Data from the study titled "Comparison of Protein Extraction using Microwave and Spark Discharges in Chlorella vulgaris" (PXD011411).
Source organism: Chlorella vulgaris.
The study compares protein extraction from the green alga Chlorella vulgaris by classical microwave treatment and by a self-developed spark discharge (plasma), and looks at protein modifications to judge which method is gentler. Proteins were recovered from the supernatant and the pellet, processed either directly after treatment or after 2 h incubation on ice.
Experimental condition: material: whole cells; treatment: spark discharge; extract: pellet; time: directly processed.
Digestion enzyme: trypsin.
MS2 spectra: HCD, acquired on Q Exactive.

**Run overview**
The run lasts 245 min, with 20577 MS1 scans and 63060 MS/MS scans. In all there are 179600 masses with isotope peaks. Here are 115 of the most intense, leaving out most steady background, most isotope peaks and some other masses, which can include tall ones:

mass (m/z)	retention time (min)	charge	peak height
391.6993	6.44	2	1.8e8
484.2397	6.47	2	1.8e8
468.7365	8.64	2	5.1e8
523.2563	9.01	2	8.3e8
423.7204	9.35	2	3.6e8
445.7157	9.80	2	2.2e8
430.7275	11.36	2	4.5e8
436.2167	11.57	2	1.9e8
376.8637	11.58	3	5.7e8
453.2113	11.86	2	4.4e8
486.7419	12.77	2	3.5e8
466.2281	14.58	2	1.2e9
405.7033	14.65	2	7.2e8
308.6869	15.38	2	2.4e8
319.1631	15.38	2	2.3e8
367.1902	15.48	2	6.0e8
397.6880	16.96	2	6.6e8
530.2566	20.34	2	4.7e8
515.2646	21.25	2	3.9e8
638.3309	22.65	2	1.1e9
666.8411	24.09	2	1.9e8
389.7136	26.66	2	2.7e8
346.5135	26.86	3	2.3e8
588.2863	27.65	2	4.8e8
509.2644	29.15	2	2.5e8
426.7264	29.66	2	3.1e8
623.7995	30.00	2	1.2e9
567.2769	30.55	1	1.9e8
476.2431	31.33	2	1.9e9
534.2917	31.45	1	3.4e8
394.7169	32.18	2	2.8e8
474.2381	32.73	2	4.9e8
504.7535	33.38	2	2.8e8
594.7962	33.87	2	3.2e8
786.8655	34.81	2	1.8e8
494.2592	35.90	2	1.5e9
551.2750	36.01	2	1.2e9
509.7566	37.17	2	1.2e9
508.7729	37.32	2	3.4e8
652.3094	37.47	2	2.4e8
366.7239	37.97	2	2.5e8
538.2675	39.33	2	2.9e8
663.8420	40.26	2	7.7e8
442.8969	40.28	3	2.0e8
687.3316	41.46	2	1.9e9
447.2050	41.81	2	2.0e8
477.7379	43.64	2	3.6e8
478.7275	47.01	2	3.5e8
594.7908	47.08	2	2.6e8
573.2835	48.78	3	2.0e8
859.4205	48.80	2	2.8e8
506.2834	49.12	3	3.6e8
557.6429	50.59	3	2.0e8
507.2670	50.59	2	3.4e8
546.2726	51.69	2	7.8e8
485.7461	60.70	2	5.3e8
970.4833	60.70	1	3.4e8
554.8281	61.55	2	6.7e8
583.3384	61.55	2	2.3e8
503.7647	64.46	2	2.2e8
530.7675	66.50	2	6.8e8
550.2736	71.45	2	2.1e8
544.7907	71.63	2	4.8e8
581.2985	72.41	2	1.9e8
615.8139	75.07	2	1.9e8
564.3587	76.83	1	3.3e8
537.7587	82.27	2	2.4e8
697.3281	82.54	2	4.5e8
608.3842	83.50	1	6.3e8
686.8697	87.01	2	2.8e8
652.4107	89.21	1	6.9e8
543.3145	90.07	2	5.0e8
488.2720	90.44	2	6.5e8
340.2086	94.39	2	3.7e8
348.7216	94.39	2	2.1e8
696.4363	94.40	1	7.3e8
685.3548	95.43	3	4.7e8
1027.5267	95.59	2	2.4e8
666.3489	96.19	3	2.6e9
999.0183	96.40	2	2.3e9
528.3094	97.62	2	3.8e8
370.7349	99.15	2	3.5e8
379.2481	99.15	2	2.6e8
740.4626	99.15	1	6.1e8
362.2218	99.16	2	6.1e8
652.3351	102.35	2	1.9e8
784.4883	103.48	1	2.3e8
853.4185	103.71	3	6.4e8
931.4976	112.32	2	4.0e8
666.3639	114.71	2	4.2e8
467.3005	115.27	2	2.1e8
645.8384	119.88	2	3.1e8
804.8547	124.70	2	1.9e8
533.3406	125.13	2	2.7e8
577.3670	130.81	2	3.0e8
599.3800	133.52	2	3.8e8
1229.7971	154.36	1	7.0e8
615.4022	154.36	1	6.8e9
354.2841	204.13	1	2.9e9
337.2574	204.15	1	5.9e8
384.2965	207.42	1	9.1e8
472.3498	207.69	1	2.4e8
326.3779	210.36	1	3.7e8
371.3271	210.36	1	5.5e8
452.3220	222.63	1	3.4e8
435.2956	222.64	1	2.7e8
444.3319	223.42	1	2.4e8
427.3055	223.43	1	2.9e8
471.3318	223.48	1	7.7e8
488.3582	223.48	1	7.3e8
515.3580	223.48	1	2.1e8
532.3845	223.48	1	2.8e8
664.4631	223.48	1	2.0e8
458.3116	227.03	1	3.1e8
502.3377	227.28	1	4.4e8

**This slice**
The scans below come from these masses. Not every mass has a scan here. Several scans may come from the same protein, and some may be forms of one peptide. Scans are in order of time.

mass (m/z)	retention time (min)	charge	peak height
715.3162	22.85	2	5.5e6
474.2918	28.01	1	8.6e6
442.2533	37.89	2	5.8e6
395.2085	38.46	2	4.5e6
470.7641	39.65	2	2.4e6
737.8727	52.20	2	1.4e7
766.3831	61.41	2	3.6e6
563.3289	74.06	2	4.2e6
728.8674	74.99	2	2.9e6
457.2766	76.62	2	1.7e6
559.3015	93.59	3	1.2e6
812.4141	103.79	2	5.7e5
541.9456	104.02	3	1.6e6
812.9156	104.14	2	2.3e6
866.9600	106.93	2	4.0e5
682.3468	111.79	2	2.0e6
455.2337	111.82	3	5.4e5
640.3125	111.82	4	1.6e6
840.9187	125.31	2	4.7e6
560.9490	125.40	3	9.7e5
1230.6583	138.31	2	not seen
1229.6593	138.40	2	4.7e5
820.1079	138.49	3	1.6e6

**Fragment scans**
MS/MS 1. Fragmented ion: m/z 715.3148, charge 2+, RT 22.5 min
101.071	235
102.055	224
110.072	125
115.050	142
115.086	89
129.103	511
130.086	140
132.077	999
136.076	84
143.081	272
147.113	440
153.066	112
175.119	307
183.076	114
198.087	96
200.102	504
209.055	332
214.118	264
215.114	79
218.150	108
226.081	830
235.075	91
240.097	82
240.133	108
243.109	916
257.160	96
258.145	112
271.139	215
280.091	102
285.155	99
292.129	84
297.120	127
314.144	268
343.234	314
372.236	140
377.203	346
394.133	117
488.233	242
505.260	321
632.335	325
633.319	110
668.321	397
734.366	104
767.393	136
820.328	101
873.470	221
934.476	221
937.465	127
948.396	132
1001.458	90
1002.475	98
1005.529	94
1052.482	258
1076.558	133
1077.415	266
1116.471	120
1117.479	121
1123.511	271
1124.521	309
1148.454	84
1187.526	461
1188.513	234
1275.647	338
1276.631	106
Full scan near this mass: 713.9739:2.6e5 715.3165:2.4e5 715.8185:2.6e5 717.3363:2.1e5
Best match: NQADSM(+15.99)VYQTEK
Probability: 99%
Source protein: Uncharacterized protein (D9Q98_000331, A0A9D4TXZ2)
Labelled peaks: immonium Q (101.071), immonium E (102.055), y1-H2O (129.103), y1-NH3 (130.086), immonium Y (136.076), y1 (147.113), a2 (215.114), b2-NH3 (226.081), b2 (243.109), y2-H2O (258.145), b3-NH3 (297.120), b3 (314.144), y3 (377.203), y4-NH3 (488.233), y4 (505.260), y5 (668.321), y6 (767.393), y8-CH4SO (937.465), y8 (1001.458), y9-CH4SO (1052.482), y9 (1116.471), y9 M+1 (1117.479), y10 (1187.526)

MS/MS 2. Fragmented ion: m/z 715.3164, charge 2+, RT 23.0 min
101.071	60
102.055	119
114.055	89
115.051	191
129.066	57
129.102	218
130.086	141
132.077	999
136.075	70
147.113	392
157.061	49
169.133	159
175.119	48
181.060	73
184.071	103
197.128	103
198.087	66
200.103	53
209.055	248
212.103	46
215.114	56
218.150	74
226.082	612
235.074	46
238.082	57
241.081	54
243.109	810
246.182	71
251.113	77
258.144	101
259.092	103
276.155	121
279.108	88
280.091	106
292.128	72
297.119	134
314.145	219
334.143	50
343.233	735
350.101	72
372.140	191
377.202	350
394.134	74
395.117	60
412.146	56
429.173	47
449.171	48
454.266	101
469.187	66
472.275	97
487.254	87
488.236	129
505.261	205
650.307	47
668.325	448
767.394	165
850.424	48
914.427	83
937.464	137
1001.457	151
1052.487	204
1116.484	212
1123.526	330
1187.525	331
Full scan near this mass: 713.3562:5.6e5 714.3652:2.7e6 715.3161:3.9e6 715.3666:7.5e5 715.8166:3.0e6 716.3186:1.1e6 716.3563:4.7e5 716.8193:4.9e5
Same precursor as scan 1. Recurring here: scan 1's y1, y3, y4, y5, y6, y8, y9 and y10.
Best match: NQADSM(+15.99)VYQTEK
Probability: 99%
Source protein: Uncharacterized protein (D9Q98_000331, A0A9D4TXZ2)
Labelled peaks: immonium Q (101.071), immonium E (102.055), y1-H2O (129.102), y1-NH3 (130.086), immonium Y (136.075), y1 (147.113), internal QA (200.103), a2 (215.114), b2-NH3 (226.082), internal SM(+15.99) (235.074), b2 (243.109), y2-H2O (258.144), y2 (276.155), internal YQ (292.128), b3-NH3 (297.119), b3 (314.145), internal SM(+15.99)V (334.143), internal DSM(+15.99) (350.101), y3 (377.202), b4-NH3 (412.146), b4 (429.173), internal DSM(+15.99)V (449.171), y4-H2O (487.254), y4-NH3 (488.236), y4 (505.261), y5 (668.325), y6 (767.394), y7-CH4SO (850.424), y7 (914.427), y8-CH4SO (937.464), y8 (1001.457), y9-CH4SO (1052.487), y9 (1116.484), y10-CH4SO (1123.526), y10 (1187.525)

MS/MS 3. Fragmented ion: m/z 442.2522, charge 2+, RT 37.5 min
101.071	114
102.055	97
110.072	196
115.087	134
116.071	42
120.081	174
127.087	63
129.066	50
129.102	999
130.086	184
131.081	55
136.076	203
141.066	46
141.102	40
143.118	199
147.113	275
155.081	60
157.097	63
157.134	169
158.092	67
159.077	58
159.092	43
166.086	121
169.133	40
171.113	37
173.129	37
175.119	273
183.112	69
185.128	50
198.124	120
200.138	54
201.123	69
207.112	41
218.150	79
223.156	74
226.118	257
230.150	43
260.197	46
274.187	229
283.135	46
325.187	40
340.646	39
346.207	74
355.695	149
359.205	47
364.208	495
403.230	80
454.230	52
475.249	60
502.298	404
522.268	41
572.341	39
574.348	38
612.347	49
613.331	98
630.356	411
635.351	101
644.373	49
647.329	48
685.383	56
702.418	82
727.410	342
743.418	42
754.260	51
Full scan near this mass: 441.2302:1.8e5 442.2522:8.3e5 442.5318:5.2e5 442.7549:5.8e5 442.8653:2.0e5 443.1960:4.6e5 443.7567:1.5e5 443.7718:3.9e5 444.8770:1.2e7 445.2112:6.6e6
Best match: GVPQVEVR
Probability: 95%
Source protein: Uncharacterized protein (D9Q98_000331, A0A9D4TXZ2)
Labelled peaks: immonium Q (101.071), immonium E (102.055), a2 (129.102), b2 (157.097), y1-NH3 (158.092), y1 (175.119), internal PQ-CO (198.124), internal PQ (226.118), y2 (274.187), internal VPQ (325.187), y6-NH3^2 (355.695), y6^2 (364.208), y3 (403.230), internal PQVE (454.230), y4 (502.298), y5-H2O (612.347), y5-NH3 (613.331), y5 (630.356), y6 (727.410)

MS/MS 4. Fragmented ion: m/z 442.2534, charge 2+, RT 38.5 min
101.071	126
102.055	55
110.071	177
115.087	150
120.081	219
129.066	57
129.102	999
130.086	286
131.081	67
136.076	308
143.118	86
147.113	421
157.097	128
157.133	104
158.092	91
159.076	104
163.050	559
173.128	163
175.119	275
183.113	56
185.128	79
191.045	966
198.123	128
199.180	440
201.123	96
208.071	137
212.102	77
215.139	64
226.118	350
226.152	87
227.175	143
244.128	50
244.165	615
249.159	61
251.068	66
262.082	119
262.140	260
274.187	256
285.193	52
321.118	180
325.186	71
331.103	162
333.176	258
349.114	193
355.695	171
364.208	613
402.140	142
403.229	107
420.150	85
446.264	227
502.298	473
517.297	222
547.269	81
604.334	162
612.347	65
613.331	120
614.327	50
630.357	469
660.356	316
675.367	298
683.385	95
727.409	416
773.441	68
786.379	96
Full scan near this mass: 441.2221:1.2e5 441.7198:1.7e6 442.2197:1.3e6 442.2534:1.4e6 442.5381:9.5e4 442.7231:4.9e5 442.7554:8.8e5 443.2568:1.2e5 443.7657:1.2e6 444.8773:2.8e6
The same precursor as scan 3. The peaks in common include that scan's b2, y1, y2, y3, y4, y5, y6 and y6^2.
Best match: GVPQVEVR
Probability: 95%
Source protein: Uncharacterized protein (D9Q98_000331, A0A9D4TXZ2)
Labelled peaks: immonium Q (101.071), immonium E (102.055), a2 (129.102), b2 (157.097), y1-NH3 (158.092), y1 (175.119), a3 (226.152), y2 (274.187), internal VPQ (325.186), y6-NH3^2 (355.695), y6^2 (364.208), y3 (403.229), y4 (502.298), y5-H2O (612.347), y5-NH3 (613.331), y5 (630.357), y6 (727.409)

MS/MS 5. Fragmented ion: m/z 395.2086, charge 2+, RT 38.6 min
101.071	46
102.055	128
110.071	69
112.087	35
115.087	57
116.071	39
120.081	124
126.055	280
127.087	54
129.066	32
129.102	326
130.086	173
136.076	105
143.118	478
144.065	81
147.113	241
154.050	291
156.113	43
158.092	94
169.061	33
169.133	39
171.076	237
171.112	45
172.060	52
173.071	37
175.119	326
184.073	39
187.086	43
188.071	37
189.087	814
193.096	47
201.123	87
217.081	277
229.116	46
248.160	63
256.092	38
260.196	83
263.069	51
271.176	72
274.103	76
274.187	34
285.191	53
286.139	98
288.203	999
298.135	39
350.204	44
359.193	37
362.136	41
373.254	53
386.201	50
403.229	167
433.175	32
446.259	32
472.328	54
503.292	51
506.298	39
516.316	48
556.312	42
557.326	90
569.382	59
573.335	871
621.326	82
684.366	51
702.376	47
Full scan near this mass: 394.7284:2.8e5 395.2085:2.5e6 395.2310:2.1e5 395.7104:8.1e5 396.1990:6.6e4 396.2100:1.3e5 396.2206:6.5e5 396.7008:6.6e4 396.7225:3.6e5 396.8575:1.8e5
Best match: SEGLDLR
Probability: 99%
Source protein: Uncharacterized protein (D9Q98_000331, A0A9D4TXZ2)
Labelled peaks: immonium E (102.055), immonium R-NH3 (112.087), internal GL-CO (143.118), y1-NH3 (158.092), internal GL (171.112), y1 (175.119), a2 (189.087), internal LD-CO (201.123), b2 (217.081), internal LD (229.116), b3-H2O (256.092), y2-NH3 (271.176), b3 (274.103), internal GLD (286.139), y2 (288.203), precursor-H2O^2 (386.201), y3 (403.229), y4 (516.316), y5-NH3 (556.312), y5 (573.335), y6-H2O (684.366), y6 (702.376)

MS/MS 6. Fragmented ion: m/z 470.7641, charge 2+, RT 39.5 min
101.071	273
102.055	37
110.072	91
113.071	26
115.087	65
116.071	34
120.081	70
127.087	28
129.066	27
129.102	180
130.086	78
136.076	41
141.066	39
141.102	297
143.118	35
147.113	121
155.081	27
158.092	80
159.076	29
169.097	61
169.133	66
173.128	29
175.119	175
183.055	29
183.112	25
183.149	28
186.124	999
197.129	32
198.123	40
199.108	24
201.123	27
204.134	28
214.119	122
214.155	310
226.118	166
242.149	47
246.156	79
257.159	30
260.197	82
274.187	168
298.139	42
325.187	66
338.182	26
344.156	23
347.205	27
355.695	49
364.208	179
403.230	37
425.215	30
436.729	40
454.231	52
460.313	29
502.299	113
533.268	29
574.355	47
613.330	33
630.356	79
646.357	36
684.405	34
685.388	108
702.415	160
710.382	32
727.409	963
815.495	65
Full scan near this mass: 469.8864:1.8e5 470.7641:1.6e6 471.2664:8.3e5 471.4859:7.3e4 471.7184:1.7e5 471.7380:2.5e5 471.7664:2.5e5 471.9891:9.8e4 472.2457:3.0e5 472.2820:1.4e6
Compared with scan 4, the neutral mass is about 57.02 Da heavier. Shared peaks include scan 4's y1, y2, y3, y4, y5, y6 and y6^2. Shifted by that mass: that scan's b2 to 214.119.
Best match: (+57.02)-GVPQVEVR
Probability: 70%
Source protein: Uncharacterized protein (D9Q98_000331, A0A9D4TXZ2), if the peptide is right
Labelled peaks: immonium Q (101.071), immonium E (102.055), y1-NH3 (158.092), internal VP-CO (169.133), y1 (175.119), a2 (186.124), internal VP (197.129), internal PQ-CO (198.123), b2 (214.119), internal PQ (226.118), y2-NH3 (257.159), y2 (274.187), internal VPQ (325.187), y6-NH3^2 (355.695), y6^2 (364.208), y3 (403.230), internal PQVE (454.231), y4 (502.299), y5-NH3 (613.330), y5 (630.356), y6-NH3 (710.382), y6 (727.409)

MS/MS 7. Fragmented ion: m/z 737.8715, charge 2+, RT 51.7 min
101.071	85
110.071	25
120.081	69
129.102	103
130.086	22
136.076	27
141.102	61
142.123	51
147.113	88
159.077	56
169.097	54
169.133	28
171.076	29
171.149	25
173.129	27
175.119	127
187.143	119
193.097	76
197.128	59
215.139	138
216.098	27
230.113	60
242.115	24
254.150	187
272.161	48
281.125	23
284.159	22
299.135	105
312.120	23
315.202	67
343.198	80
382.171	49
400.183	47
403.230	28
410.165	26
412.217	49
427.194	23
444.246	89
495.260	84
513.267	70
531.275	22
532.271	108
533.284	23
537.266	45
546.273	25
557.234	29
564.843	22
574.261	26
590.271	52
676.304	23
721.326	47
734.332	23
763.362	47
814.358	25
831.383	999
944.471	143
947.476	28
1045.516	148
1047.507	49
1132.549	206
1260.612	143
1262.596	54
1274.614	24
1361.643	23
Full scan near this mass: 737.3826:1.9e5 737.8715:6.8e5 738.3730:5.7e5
Best match: ITGASTLPSDEVER
Probability: 99%
Source protein: Uncharacterized protein (D9Q98_000331, A0A9D4TXZ2)
Labelled peaks: internal TG (159.077), y1 (175.119), a2 (187.143), b2-H2O (197.128), b2 (215.139), internal GAS (216.098), internal TGA (230.113), b3-H2O (254.150), b3 (272.161), a4 (315.202), b4 (343.198), y3 (403.230), b5-H2O (412.217), b6-H2O (513.267), b6 (531.275), y4 (532.271), y6 (734.332), y7-NH3 (814.358), y7 (831.383), y8 (944.471), y9 (1045.516), y10 (1132.549), y12 (1260.612), y13 (1361.643)

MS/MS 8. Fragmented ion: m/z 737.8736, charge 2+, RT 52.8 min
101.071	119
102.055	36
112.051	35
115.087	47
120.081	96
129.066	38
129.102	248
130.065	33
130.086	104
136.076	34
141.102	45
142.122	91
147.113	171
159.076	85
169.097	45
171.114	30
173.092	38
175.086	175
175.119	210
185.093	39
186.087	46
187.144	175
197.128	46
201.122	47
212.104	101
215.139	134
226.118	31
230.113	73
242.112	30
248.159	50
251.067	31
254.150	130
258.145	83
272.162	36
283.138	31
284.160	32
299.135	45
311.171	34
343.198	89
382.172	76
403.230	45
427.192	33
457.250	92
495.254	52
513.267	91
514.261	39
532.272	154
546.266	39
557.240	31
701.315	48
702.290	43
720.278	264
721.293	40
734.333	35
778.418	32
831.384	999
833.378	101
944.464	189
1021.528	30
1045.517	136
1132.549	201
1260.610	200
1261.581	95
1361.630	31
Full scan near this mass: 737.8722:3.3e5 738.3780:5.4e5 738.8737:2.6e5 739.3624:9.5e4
Same precursor as scan 7. The peaks in common include scan 7's y3, y4, y6, y7, y8, y9, y10 and y12.
Best match: ITGASTLPSDEVER
Probability: 99%
Source protein: Uncharacterized protein (D9Q98_000331, A0A9D4TXZ2)
Labelled peaks: internal GA-CO (101.071), immonium E (102.055), internal GA (129.066), internal TG (159.076), y1 (175.119), internal PS (185.093), a2 (187.144), b2-H2O (197.128), internal TGA-H2O (212.104), b2 (215.139), internal TGA (230.113), b3-H2O (254.150), b3 (272.162), b4 (343.198), y3 (403.230), b6-H2O (513.267), y4-H2O (514.261), y4 (532.272), y6 (734.333), y7 (831.384), y8 (944.464), y9 (1045.517), y10 (1132.549), y12 (1260.610)

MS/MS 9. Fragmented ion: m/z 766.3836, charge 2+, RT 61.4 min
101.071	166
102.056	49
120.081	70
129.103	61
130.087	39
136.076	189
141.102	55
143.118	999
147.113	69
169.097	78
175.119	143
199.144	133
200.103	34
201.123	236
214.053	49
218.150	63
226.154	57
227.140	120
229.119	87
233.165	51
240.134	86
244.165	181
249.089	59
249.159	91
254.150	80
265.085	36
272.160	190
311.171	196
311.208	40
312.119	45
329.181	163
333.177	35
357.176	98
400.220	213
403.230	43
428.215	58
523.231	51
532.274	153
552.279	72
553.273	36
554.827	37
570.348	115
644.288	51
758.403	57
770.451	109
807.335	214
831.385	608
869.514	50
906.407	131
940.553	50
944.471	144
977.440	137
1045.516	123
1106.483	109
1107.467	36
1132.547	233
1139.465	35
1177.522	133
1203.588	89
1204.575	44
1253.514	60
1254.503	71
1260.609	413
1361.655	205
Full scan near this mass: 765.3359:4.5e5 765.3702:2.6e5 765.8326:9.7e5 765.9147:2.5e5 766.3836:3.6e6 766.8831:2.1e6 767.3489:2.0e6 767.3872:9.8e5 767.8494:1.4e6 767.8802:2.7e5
Compared with scan 8, this peptide measures about 57.02 Da heavier. Shared peaks include scan 8's y1, y3, y4, y7, y8, y9, y10 and y12. Moved by the same mass: scan 8's b2 to 272.160, b3 to 329.181, b4 to 400.220.
Best match: (+57.02)-ITGASTLPSDEVER
Probability: 85%
Source protein: Uncharacterized protein (D9Q98_000331, A0A9D4TXZ2)
Labelled peaks: immonium E (102.056), a1 (143.118), y1 (175.119), internal EV-CO (201.123), internal EV (229.119), a2 (244.165), b2-H2O (254.150), b2 (272.160), b3-H2O (311.171), b3 (329.181), b4 (400.220), y3 (403.230), y4 (532.274), y7 (831.385), y8 (944.471), y9 (1045.516), y10 (1132.547), y11 (1203.588), y12 (1260.609), y13 (1361.655)

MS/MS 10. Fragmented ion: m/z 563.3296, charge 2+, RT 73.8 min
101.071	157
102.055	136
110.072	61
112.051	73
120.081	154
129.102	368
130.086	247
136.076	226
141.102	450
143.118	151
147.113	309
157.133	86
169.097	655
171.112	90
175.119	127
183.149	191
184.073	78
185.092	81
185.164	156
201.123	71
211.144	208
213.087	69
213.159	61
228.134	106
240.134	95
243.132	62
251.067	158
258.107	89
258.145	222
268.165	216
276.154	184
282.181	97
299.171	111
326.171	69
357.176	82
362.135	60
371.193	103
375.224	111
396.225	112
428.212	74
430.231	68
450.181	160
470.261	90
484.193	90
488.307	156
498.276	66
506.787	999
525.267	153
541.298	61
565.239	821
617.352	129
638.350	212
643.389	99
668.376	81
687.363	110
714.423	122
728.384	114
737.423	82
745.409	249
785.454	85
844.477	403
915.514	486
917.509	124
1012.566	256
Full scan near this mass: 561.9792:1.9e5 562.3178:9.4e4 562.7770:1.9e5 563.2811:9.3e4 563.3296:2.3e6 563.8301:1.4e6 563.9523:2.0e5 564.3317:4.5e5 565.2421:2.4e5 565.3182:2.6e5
Best match: IPAVQELVEK
Probability: 99%
Source protein: Uncharacterized protein (D9Q98_000331, A0A9D4TXZ2)
Labelled peaks: immonium Q (101.071), immonium E (102.055), y1-H2O (129.102), y1-NH3 (130.086), internal PA-CO (141.102), internal AV-CO (143.118), y1 (147.113), internal PA (169.097), internal AV (171.112), a2 (183.149), internal LV-CO (185.164), b2 (211.144), internal LV (213.159), internal VQ (228.134), internal EL (243.132), internal QE (258.107), y2-H2O (258.145), internal PAV (268.165), y2 (276.154), b3 (282.181), internal AVQ (299.171), internal VQE (357.176), internal QEL (371.193), y3 (375.224), internal PAVQ (396.225), internal AVQE (428.212), internal VQEL (470.261), y4 (488.307), y9-NH3^2 (498.276), y9^2 (506.787), internal PAVQE (525.267), y5 (617.352), b6 (638.350), y6-NH3 (728.384), y6 (745.409), y7 (844.477), y8 (915.514), y9 (1012.566)

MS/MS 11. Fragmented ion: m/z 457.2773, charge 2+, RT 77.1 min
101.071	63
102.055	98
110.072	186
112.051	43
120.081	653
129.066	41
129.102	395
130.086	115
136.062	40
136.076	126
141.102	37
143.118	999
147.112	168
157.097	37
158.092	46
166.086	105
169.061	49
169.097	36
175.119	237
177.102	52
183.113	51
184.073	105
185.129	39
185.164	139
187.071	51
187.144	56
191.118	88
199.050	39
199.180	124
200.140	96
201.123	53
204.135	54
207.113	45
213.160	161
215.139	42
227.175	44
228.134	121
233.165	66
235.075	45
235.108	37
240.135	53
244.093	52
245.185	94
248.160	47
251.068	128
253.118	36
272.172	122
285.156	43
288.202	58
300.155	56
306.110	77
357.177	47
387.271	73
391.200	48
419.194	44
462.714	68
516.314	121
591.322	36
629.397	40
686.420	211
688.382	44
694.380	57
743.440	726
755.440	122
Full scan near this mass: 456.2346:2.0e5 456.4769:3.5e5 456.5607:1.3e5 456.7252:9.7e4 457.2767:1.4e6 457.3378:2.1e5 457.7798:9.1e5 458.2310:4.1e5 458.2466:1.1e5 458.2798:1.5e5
Best match: (+57.02)-IGGLEVLR
Probability: 80%
Source protein: Uncharacterized protein (D9Q98_000331, A0A9D4TXZ2), if the peptide is right
Labelled peaks: immonium E (102.055), a1 (143.118), y1-NH3 (158.092), y1 (175.119), a2 (200.140), b2 (228.134), b3 (285.156), y2 (288.202), internal GLE (300.155), internal GGLE (357.177), y3 (387.271), y4 (516.314), y5 (629.397), y6 (686.420), y7 (743.440)

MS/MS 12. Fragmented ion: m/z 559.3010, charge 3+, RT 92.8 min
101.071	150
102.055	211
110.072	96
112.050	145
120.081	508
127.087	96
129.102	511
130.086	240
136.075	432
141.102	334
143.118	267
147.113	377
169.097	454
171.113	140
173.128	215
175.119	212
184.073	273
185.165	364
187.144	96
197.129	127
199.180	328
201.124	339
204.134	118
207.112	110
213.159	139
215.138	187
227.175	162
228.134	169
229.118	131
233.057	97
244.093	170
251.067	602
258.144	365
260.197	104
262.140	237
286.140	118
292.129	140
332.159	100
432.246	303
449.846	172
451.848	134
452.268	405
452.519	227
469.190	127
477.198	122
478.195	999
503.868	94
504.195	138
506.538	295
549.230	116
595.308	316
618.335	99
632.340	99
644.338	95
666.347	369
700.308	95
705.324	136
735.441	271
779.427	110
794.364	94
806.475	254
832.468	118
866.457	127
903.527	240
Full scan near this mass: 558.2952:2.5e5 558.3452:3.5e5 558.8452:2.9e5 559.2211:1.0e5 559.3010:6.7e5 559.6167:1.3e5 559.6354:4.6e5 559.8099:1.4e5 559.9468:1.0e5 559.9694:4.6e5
Best match: IINEPTAASLAYGLDK
Probability: 99%
Source protein: Uncharacterized protein (D9Q98_000331, A0A9D4TXZ2)
Labelled peaks: immonium E (102.055), y1-H2O (129.102), y1-NH3 (130.086), immonium Y (136.075), y1 (147.113), a2 (199.180), b2 (227.175), y2 (262.140), internal GLD (286.140), internal AYG (292.129), y4 (432.246), y5 (595.308), y6 (666.347), y7 (779.427), y8 (866.457)

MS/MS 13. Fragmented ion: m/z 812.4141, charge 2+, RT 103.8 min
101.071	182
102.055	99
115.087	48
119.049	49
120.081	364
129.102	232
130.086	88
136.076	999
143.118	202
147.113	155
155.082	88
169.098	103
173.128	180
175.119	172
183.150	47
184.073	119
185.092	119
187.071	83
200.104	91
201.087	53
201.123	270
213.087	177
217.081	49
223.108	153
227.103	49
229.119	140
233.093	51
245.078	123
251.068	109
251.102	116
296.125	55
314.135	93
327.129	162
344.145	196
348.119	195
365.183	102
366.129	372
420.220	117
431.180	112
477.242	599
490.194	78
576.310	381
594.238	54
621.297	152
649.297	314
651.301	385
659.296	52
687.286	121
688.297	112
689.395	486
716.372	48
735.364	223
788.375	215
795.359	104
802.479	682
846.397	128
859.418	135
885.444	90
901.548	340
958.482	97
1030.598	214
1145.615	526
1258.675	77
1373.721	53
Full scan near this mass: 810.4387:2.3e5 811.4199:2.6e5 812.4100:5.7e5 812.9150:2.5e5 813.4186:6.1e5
Best match: YSDIDEVILVGGSTR
Probability: 99%
Source protein: Uncharacterized protein (D9Q98_000331, A0A9D4TXZ2)
Labelled peaks: immonium E (102.055), immonium Y (136.076), y1 (175.119), internal DI-CO (201.123), internal DE-CO (217.081), a2 (223.108), internal DI (229.119), b2-H2O (233.093), internal DE (245.078), b2 (251.102), internal DID (344.145), b3-H2O (348.119), b3 (366.129), y4 (420.220), internal SDID (431.180), y5 (477.242), y6 (576.310), b5 (594.238), y7 (689.395), y8 (802.479), y9 (901.548), y10 (1030.598), y11 (1145.615), y13 (1373.721)

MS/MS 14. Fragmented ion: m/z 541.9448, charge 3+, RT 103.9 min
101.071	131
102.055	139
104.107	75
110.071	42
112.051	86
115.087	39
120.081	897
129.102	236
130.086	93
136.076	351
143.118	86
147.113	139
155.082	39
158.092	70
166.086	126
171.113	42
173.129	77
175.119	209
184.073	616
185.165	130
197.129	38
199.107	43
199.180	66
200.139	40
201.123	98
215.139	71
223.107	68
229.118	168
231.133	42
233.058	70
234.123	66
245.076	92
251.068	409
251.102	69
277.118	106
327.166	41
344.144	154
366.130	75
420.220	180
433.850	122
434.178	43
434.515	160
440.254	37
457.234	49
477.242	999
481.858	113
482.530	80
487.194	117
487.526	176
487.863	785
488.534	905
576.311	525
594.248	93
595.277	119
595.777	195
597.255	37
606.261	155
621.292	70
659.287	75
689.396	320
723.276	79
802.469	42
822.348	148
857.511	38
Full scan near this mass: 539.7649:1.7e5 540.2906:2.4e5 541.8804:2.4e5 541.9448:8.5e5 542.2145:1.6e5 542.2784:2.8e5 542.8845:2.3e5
Same neutral mass as scan 13, in a different charge state and at about the same time. Shared peaks include scan 13's b3, b5, y1, y4, y5, y6, y7 and y8.
Best match: YSDIDEVILVGGSTR
Probability: 99%
Source protein: Uncharacterized protein (D9Q98_000331, A0A9D4TXZ2)
Labelled peaks: immonium E (102.055), immonium Y (136.076), y1-NH3 (158.092), y1 (175.119), a2 (223.107), b2 (251.102), internal DID (344.144), b3 (366.130), y4 (420.220), y5 (477.242), y6 (576.311), b5 (594.248), y7 (689.396), b6 (723.276), y8 (802.469), b7 (822.348)

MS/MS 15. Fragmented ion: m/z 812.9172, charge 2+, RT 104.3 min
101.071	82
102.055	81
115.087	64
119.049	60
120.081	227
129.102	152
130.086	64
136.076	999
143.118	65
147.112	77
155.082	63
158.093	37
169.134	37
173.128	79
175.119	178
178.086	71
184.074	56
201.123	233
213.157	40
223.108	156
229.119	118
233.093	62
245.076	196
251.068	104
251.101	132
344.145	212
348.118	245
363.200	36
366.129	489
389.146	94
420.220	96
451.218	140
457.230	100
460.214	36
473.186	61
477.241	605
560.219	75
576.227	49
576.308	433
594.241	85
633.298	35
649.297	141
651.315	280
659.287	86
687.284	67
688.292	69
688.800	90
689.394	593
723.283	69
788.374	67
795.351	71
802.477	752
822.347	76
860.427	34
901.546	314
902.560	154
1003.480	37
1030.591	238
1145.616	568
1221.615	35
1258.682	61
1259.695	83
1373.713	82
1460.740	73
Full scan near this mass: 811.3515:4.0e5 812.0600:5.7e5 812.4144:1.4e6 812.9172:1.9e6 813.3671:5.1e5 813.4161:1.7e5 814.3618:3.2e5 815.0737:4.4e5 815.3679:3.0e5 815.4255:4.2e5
Best match: YSDIDEVILVGGSTR at M+1
Probability: 99%
Source protein: Uncharacterized protein (D9Q98_000331, A0A9D4TXZ2)
Labelled peaks: immonium E (102.055), immonium Y (136.076), y1-NH3 (158.093), y1 (175.119), internal DI-CO (201.123), a2 (223.108), internal DI (229.119), b2-H2O (233.093), internal DE (245.076), b2 (251.101), internal DID (344.145), b3-H2O (348.118), y3 (363.200), b3 (366.129), y4 (420.220), internal IDEV (457.230), y5-NH3 (460.214), internal DIDE (473.186), y5 (477.241), b5-H2O (576.227), y6 (576.308), b5 (594.241), y7 (689.394), b6 (723.283), y8 (802.477), b7 (822.347), y9 (901.546), y10 (1030.591), y11 (1145.616), y13 (1373.713)

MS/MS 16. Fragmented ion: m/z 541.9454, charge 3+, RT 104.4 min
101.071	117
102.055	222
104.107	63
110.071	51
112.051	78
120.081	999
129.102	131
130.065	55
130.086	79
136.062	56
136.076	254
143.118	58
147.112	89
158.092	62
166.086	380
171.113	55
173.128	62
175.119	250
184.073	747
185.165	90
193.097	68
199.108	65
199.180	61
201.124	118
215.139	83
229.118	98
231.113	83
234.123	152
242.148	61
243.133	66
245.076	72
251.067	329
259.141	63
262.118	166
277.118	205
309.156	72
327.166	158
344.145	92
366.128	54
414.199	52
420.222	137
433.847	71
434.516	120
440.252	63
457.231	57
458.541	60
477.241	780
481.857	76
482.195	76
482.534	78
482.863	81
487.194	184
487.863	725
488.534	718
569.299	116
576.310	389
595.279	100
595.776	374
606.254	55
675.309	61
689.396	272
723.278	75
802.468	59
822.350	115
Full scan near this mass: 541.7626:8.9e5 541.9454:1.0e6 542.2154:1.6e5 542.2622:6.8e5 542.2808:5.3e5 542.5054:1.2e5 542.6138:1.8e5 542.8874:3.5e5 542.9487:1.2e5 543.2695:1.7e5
The same neutral mass as scan 13, in a different charge state. Shared peaks include scan 13's b3, y1, y4, y5, y6, y7 and y8.
Best match: YSDIDEVILVGGSTR
Probability: 99%
Source protein: Uncharacterized protein (D9Q98_000331, A0A9D4TXZ2)
Labelled peaks: immonium E (102.055), immonium Y (136.076), y1-NH3 (158.092), y1 (175.119), y2-NH3 (259.141), internal DID (344.145), b3 (366.128), y4 (420.222), internal IDEV (457.231), y5 (477.241), y6 (576.310), y7 (689.396), b6 (723.278), y8 (802.468), b7 (822.350)

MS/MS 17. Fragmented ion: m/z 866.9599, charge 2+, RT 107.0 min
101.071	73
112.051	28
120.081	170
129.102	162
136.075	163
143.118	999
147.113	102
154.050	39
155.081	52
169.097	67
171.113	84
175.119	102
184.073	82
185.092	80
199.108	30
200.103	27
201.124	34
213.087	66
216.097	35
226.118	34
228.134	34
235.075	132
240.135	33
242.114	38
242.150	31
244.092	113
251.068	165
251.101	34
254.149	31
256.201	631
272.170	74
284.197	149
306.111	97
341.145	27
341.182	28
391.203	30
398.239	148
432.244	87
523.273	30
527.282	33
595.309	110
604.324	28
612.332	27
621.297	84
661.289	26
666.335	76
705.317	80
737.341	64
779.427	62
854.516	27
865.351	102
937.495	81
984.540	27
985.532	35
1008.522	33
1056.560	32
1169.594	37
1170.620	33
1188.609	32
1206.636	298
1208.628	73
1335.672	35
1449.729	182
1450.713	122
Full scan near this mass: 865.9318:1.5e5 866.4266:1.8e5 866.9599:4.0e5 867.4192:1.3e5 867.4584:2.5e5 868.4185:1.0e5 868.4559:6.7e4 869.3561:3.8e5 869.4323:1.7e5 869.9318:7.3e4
Compared with scan 12, this peptide measures about 57.02 Da heavier. Recurring here: that scan's y1, y4, y5, y6 and y7. Shifted by that mass: scan 12's b2 to 284.197.
Best match: (+57.02)-IINEPTAASLAYGLDK
Probability: 85%
Source protein: Uncharacterized protein (D9Q98_000331, A0A9D4TXZ2)
Labelled peaks: y1-H2O (129.102), immonium Y (136.075), a1 (143.118), y1 (147.113), b1 (171.113), internal PT (199.108), internal SL (201.124), internal NE-CO (216.097), internal IN (228.134), internal NE (244.092), a2 (256.201), b2 (284.197), internal NEP (341.145), internal PTAA (341.182), b3 (398.239), y4 (432.244), b4 (527.282), y5 (595.309), y6 (666.335), y7 (779.427), y9 (937.495), y10 (1008.522), y12-H2O (1188.609), y12 (1206.636), y13 (1335.672), y14 (1449.729)

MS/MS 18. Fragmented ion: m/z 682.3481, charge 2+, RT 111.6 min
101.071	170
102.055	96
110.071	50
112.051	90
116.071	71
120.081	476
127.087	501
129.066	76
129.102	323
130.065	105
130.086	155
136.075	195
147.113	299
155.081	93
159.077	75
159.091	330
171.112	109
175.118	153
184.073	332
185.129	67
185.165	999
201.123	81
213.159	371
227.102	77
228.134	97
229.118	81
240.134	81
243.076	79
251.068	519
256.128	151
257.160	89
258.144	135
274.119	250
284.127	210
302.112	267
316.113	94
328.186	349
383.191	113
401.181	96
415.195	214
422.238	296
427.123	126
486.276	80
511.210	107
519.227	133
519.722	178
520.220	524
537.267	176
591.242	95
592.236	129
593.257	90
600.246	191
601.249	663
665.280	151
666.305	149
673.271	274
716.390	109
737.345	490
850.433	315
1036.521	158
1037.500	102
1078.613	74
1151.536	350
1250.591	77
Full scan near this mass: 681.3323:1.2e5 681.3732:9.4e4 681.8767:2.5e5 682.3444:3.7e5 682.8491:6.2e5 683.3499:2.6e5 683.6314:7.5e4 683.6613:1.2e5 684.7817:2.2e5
Best match: IVDWLAEDFQK
Probability: 99%
Source protein: Uncharacterized protein (D9Q98_000331, A0A9D4TXZ2)
Labelled peaks: immonium Q (101.071), immonium E (102.055), immonium F (120.081), y1-H2O (129.102), y1-NH3 (130.086), y1 (147.113), immonium W (159.091), a2 (185.165), b2 (213.159), y2-H2O (257.160), y2-NH3 (258.144), internal AED (316.113), b3 (328.186), internal VDW (401.181), internal DWL (415.195), y3 (422.238), y4 (537.267), y5 (666.305), y6 (737.345), y7 (850.433), y9 (1151.536), y10 (1250.591)

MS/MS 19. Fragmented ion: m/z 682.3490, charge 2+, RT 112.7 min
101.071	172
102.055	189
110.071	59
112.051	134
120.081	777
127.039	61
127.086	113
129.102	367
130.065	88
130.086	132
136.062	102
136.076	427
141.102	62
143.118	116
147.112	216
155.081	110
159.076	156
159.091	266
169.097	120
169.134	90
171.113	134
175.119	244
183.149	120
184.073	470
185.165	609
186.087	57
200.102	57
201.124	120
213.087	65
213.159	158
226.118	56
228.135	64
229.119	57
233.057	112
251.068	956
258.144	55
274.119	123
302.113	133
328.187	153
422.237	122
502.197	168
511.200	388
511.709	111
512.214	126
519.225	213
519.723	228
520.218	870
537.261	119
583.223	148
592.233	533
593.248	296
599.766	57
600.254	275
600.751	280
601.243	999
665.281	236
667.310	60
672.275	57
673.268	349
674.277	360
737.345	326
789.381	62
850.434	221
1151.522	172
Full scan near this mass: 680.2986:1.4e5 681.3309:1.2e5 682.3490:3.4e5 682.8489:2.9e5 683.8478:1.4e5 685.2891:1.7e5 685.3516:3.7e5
The same precursor as scan 18. The peaks in common include that scan's b2, b3, y1, y3, y4, y6, y7 and y9.
Best match: IVDWLAEDFQK
Probability: 99%
Source protein: Uncharacterized protein (D9Q98_000331, A0A9D4TXZ2)
Labelled peaks: immonium Q (101.071), immonium E (102.055), immonium F (120.081), y1-H2O (129.102), y1-NH3 (130.086), y1 (147.112), immonium W (159.091), a2 (185.165), b2 (213.159), y2-NH3 (258.144), b3 (328.187), y3 (422.237), y4 (537.261), y6 (737.345), y7 (850.434), y9 (1151.522)

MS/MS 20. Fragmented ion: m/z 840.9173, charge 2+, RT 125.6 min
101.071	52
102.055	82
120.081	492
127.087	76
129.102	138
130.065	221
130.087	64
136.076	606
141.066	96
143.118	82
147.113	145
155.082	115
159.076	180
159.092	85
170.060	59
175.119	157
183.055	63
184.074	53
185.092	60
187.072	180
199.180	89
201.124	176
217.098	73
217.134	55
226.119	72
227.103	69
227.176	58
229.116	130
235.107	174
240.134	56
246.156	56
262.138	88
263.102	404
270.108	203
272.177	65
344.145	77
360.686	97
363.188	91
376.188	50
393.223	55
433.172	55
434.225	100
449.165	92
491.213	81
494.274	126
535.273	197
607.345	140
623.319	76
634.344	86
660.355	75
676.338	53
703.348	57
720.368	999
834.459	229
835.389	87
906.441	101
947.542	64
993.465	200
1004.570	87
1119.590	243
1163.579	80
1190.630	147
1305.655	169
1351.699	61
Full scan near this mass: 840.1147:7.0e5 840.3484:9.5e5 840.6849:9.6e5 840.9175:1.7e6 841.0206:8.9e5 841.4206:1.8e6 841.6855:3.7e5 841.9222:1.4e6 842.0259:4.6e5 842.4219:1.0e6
Best match: FDIDAN(+0.98)GILSVTATDK
Probability: 99%
Source protein: Uncharacterized protein (D9Q98_000331, A0A9D4TXZ2)
Labelled peaks: immonium F (120.081), y1-H2O (129.102), y1-NH3 (130.087), y1 (147.113), a2 (235.107), y2 (262.138), b2 (263.102), internal DID (344.145), y3 (363.188), b3 (376.188), y4 (434.225), b4 (491.213), y10-NH3^2 (494.274), y5 (535.273), y6 (634.344), y8 (834.459), y9 (947.542), y10 (1004.570), y11 (1119.590), y12 (1190.630), y13 (1305.655)

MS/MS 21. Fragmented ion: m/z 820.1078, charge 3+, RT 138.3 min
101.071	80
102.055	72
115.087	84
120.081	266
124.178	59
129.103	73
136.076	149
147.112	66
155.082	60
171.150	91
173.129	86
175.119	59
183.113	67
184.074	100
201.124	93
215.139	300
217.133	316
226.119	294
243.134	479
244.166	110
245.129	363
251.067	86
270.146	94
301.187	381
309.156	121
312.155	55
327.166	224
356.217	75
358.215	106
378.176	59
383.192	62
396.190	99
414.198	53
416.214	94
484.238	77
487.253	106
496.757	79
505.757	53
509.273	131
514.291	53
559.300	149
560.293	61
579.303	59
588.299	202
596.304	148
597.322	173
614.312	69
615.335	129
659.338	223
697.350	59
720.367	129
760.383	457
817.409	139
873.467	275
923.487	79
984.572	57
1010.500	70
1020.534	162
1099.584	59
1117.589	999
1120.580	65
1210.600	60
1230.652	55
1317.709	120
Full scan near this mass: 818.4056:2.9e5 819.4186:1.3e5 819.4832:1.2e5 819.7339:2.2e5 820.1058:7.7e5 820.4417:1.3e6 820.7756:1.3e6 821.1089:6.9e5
Best match: IELSATPQTSISLPFITATADGPK
Probability: 99%
Source protein: Uncharacterized protein (D9Q98_000331, A0A9D4TXZ2)
Labelled peaks: immonium Q (101.071), immonium E (102.055), immonium F (120.081), y1-H2O (129.103), y1 (147.112), internal GP (155.082), internal LS-CO (173.129), internal LS-H2O (183.113), internal LS (201.124), a2 (215.139), internal PF-CO (217.133), internal PQ (226.119), b2 (243.134), y2 (244.166), internal PF (245.129), internal ATP (270.146), y3 (301.187), internal TPQ-H2O (309.156), internal TPQ (327.166), b3 (356.217), internal LPF (358.215), internal PQTS (414.198), y4 (416.214), y5 (487.253), b5 (514.291), y11^2 (559.300), y6 (588.299), b6-H2O (597.322), internal PQTSIS (614.312), b6 (615.335), y7 (659.338), y8 (760.383), y9 (873.467), b9-H2O (923.487), y10 (1020.534), y11-H2O (1099.584), y11 (1117.589), y13 (1317.709)

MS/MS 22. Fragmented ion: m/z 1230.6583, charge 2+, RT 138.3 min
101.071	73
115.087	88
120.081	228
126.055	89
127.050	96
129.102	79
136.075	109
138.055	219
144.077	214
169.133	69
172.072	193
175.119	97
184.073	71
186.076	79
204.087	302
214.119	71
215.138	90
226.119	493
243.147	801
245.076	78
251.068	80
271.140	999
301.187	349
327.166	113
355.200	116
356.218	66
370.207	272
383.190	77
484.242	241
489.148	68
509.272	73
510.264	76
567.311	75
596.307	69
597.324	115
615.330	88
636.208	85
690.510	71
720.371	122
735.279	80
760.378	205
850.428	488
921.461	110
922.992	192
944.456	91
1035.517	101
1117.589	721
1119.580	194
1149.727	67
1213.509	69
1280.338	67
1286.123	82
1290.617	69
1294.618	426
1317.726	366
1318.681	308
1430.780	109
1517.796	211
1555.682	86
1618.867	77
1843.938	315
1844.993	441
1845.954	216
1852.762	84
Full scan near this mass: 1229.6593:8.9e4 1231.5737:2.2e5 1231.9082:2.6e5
Best match: IELSATPQTSISLPFITATADGPK at M+2
Probability: 80%
Other contenders: IELSATPQ(+0.98)TSISLPFITATADGPK at M+1, probability 10%
The 1 Da shift has two readings: isotope or deamidation.
Source protein: Uncharacterized protein (D9Q98_000331, A0A9D4TXZ2)
Labelled peaks, taking the likeliest candidate: immonium Q (101.071), immonium F (120.081), y1-H2O (129.102), a2 (215.138), y3 (301.187), internal TPQ (327.166), b3 (356.218), b6-H2O (597.324), b6 (615.330), y8 (760.378), y11 (1117.589), y13 (1317.726), y14 (1430.780), y15 (1517.796), y16 (1618.867)

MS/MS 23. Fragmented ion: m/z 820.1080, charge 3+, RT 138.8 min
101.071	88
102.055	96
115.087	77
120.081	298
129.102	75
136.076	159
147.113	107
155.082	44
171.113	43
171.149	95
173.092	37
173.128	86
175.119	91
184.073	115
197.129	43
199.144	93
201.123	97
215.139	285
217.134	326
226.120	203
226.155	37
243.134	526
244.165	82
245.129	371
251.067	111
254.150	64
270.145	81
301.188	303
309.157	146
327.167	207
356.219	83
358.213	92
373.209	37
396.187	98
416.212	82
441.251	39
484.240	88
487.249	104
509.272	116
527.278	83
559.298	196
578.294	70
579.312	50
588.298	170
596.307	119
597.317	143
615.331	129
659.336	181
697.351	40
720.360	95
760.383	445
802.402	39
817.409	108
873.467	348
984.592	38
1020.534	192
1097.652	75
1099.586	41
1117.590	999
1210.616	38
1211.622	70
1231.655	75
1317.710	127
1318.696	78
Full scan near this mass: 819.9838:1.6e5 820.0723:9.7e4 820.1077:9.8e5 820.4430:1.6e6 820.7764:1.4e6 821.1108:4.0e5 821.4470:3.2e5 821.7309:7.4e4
The same precursor as scan 21. Recurring here: that scan's y6, y7, y8, y9, y10, y11, y11^2 and y13.
Best match: IELSATPQTSISLPFITATADGPK
Probability: 99%
Source protein: Uncharacterized protein (D9Q98_000331, A0A9D4TXZ2)
Labelled peaks: immonium Q (101.071), immonium E (102.055), immonium F (120.081), y1-H2O (129.102), y1 (147.113), internal GP (155.082), internal AT (173.092), internal LS-CO (173.128), internal LS (201.123), a2 (215.139), internal PF-CO (217.134), internal PQ (226.120), y2-H2O (226.155), b2 (243.134), y2 (244.165), internal PF (245.129), internal ATP (270.145), y3 (301.188), internal TPQ-H2O (309.157), internal TPQ (327.167), b3 (356.219), internal LPF (358.213), internal LSAT (373.209), y4 (416.212), y5 (487.249), internal PQTSI (527.278), y11^2 (559.298), y6 (588.298), b6 (615.331), y7 (659.336), y8 (760.383), y9 (873.467), y10 (1020.534), y11-H2O (1099.586), y11 (1117.590), b12-NH3 (1211.622), y13 (1317.710)

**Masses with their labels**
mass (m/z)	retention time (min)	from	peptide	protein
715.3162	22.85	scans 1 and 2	NQADSM(+15.99)VYQTEK	Uncharacterized protein (A0A9D4TXZ2)
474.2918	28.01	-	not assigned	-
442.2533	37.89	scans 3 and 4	GVPQVEVR	Uncharacterized protein (A0A9D4TXZ2)
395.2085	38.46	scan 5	SEGLDLR	Uncharacterized protein (A0A9D4TXZ2)
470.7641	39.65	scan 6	(+57.02)-GVPQVEVR (uncertain)	Uncharacterized protein (A0A9D4TXZ2), if the peptide is right
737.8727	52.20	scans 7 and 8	ITGASTLPSDEVER	Uncharacterized protein (A0A9D4TXZ2)
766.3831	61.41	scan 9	(+57.02)-ITGASTLPSDEVER	Uncharacterized protein (A0A9D4TXZ2)
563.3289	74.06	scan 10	IPAVQELVEK	Uncharacterized protein (A0A9D4TXZ2)
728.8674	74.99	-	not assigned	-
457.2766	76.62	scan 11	(+57.02)-IGGLEVLR (uncertain)	Uncharacterized protein (A0A9D4TXZ2), if the peptide is right
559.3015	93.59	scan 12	IINEPTAASLAYGLDK	Uncharacterized protein (A0A9D4TXZ2)
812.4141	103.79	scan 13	YSDIDEVILVGGSTR	Uncharacterized protein (A0A9D4TXZ2)
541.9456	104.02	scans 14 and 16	YSDIDEVILVGGSTR	Uncharacterized protein (A0A9D4TXZ2)
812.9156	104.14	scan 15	YSDIDEVILVGGSTR at M+1	Uncharacterized protein (A0A9D4TXZ2)
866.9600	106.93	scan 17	(+57.02)-IINEPTAASLAYGLDK	Uncharacterized protein (A0A9D4TXZ2)
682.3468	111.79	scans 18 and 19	IVDWLAEDFQK	Uncharacterized protein (A0A9D4TXZ2)
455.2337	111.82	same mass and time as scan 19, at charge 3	IVDWLAEDFQK	Uncharacterized protein (A0A9D4TXZ2)
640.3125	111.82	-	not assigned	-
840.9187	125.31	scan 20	FDIDAN(+0.98)GILSVTATDK	Uncharacterized protein (A0A9D4TXZ2)
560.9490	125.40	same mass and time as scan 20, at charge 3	FDIDAN(+0.98)GILSVTATDK	Uncharacterized protein (A0A9D4TXZ2)
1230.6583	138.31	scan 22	IELSATPQTSISLPFITATADGPK at M+2 (uncertain)	Uncharacterized protein (A0A9D4TXZ2)
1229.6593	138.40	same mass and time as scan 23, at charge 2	IELSATPQTSISLPFITATADGPK	Uncharacterized protein (A0A9D4TXZ2)
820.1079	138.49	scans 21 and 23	IELSATPQTSISLPFITATADGPK	Uncharacterized protein (A0A9D4TXZ2)

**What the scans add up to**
- Scans 1, 2, 3, 4, 5, 7, 8, 9, 10, 12, 13, 14, 15, 16, 17, 18, 19, 20, 21, 22 and 23: 10 peptides of Uncharacterized protein (D9Q98_000331, A0A9D4TXZ2). These scans cover residues 212-227, 275-292, 310-333, 370-394, 507-530, 540-553 and 576-587 of its 687 residues. Scans 6 and 11 may belong here too.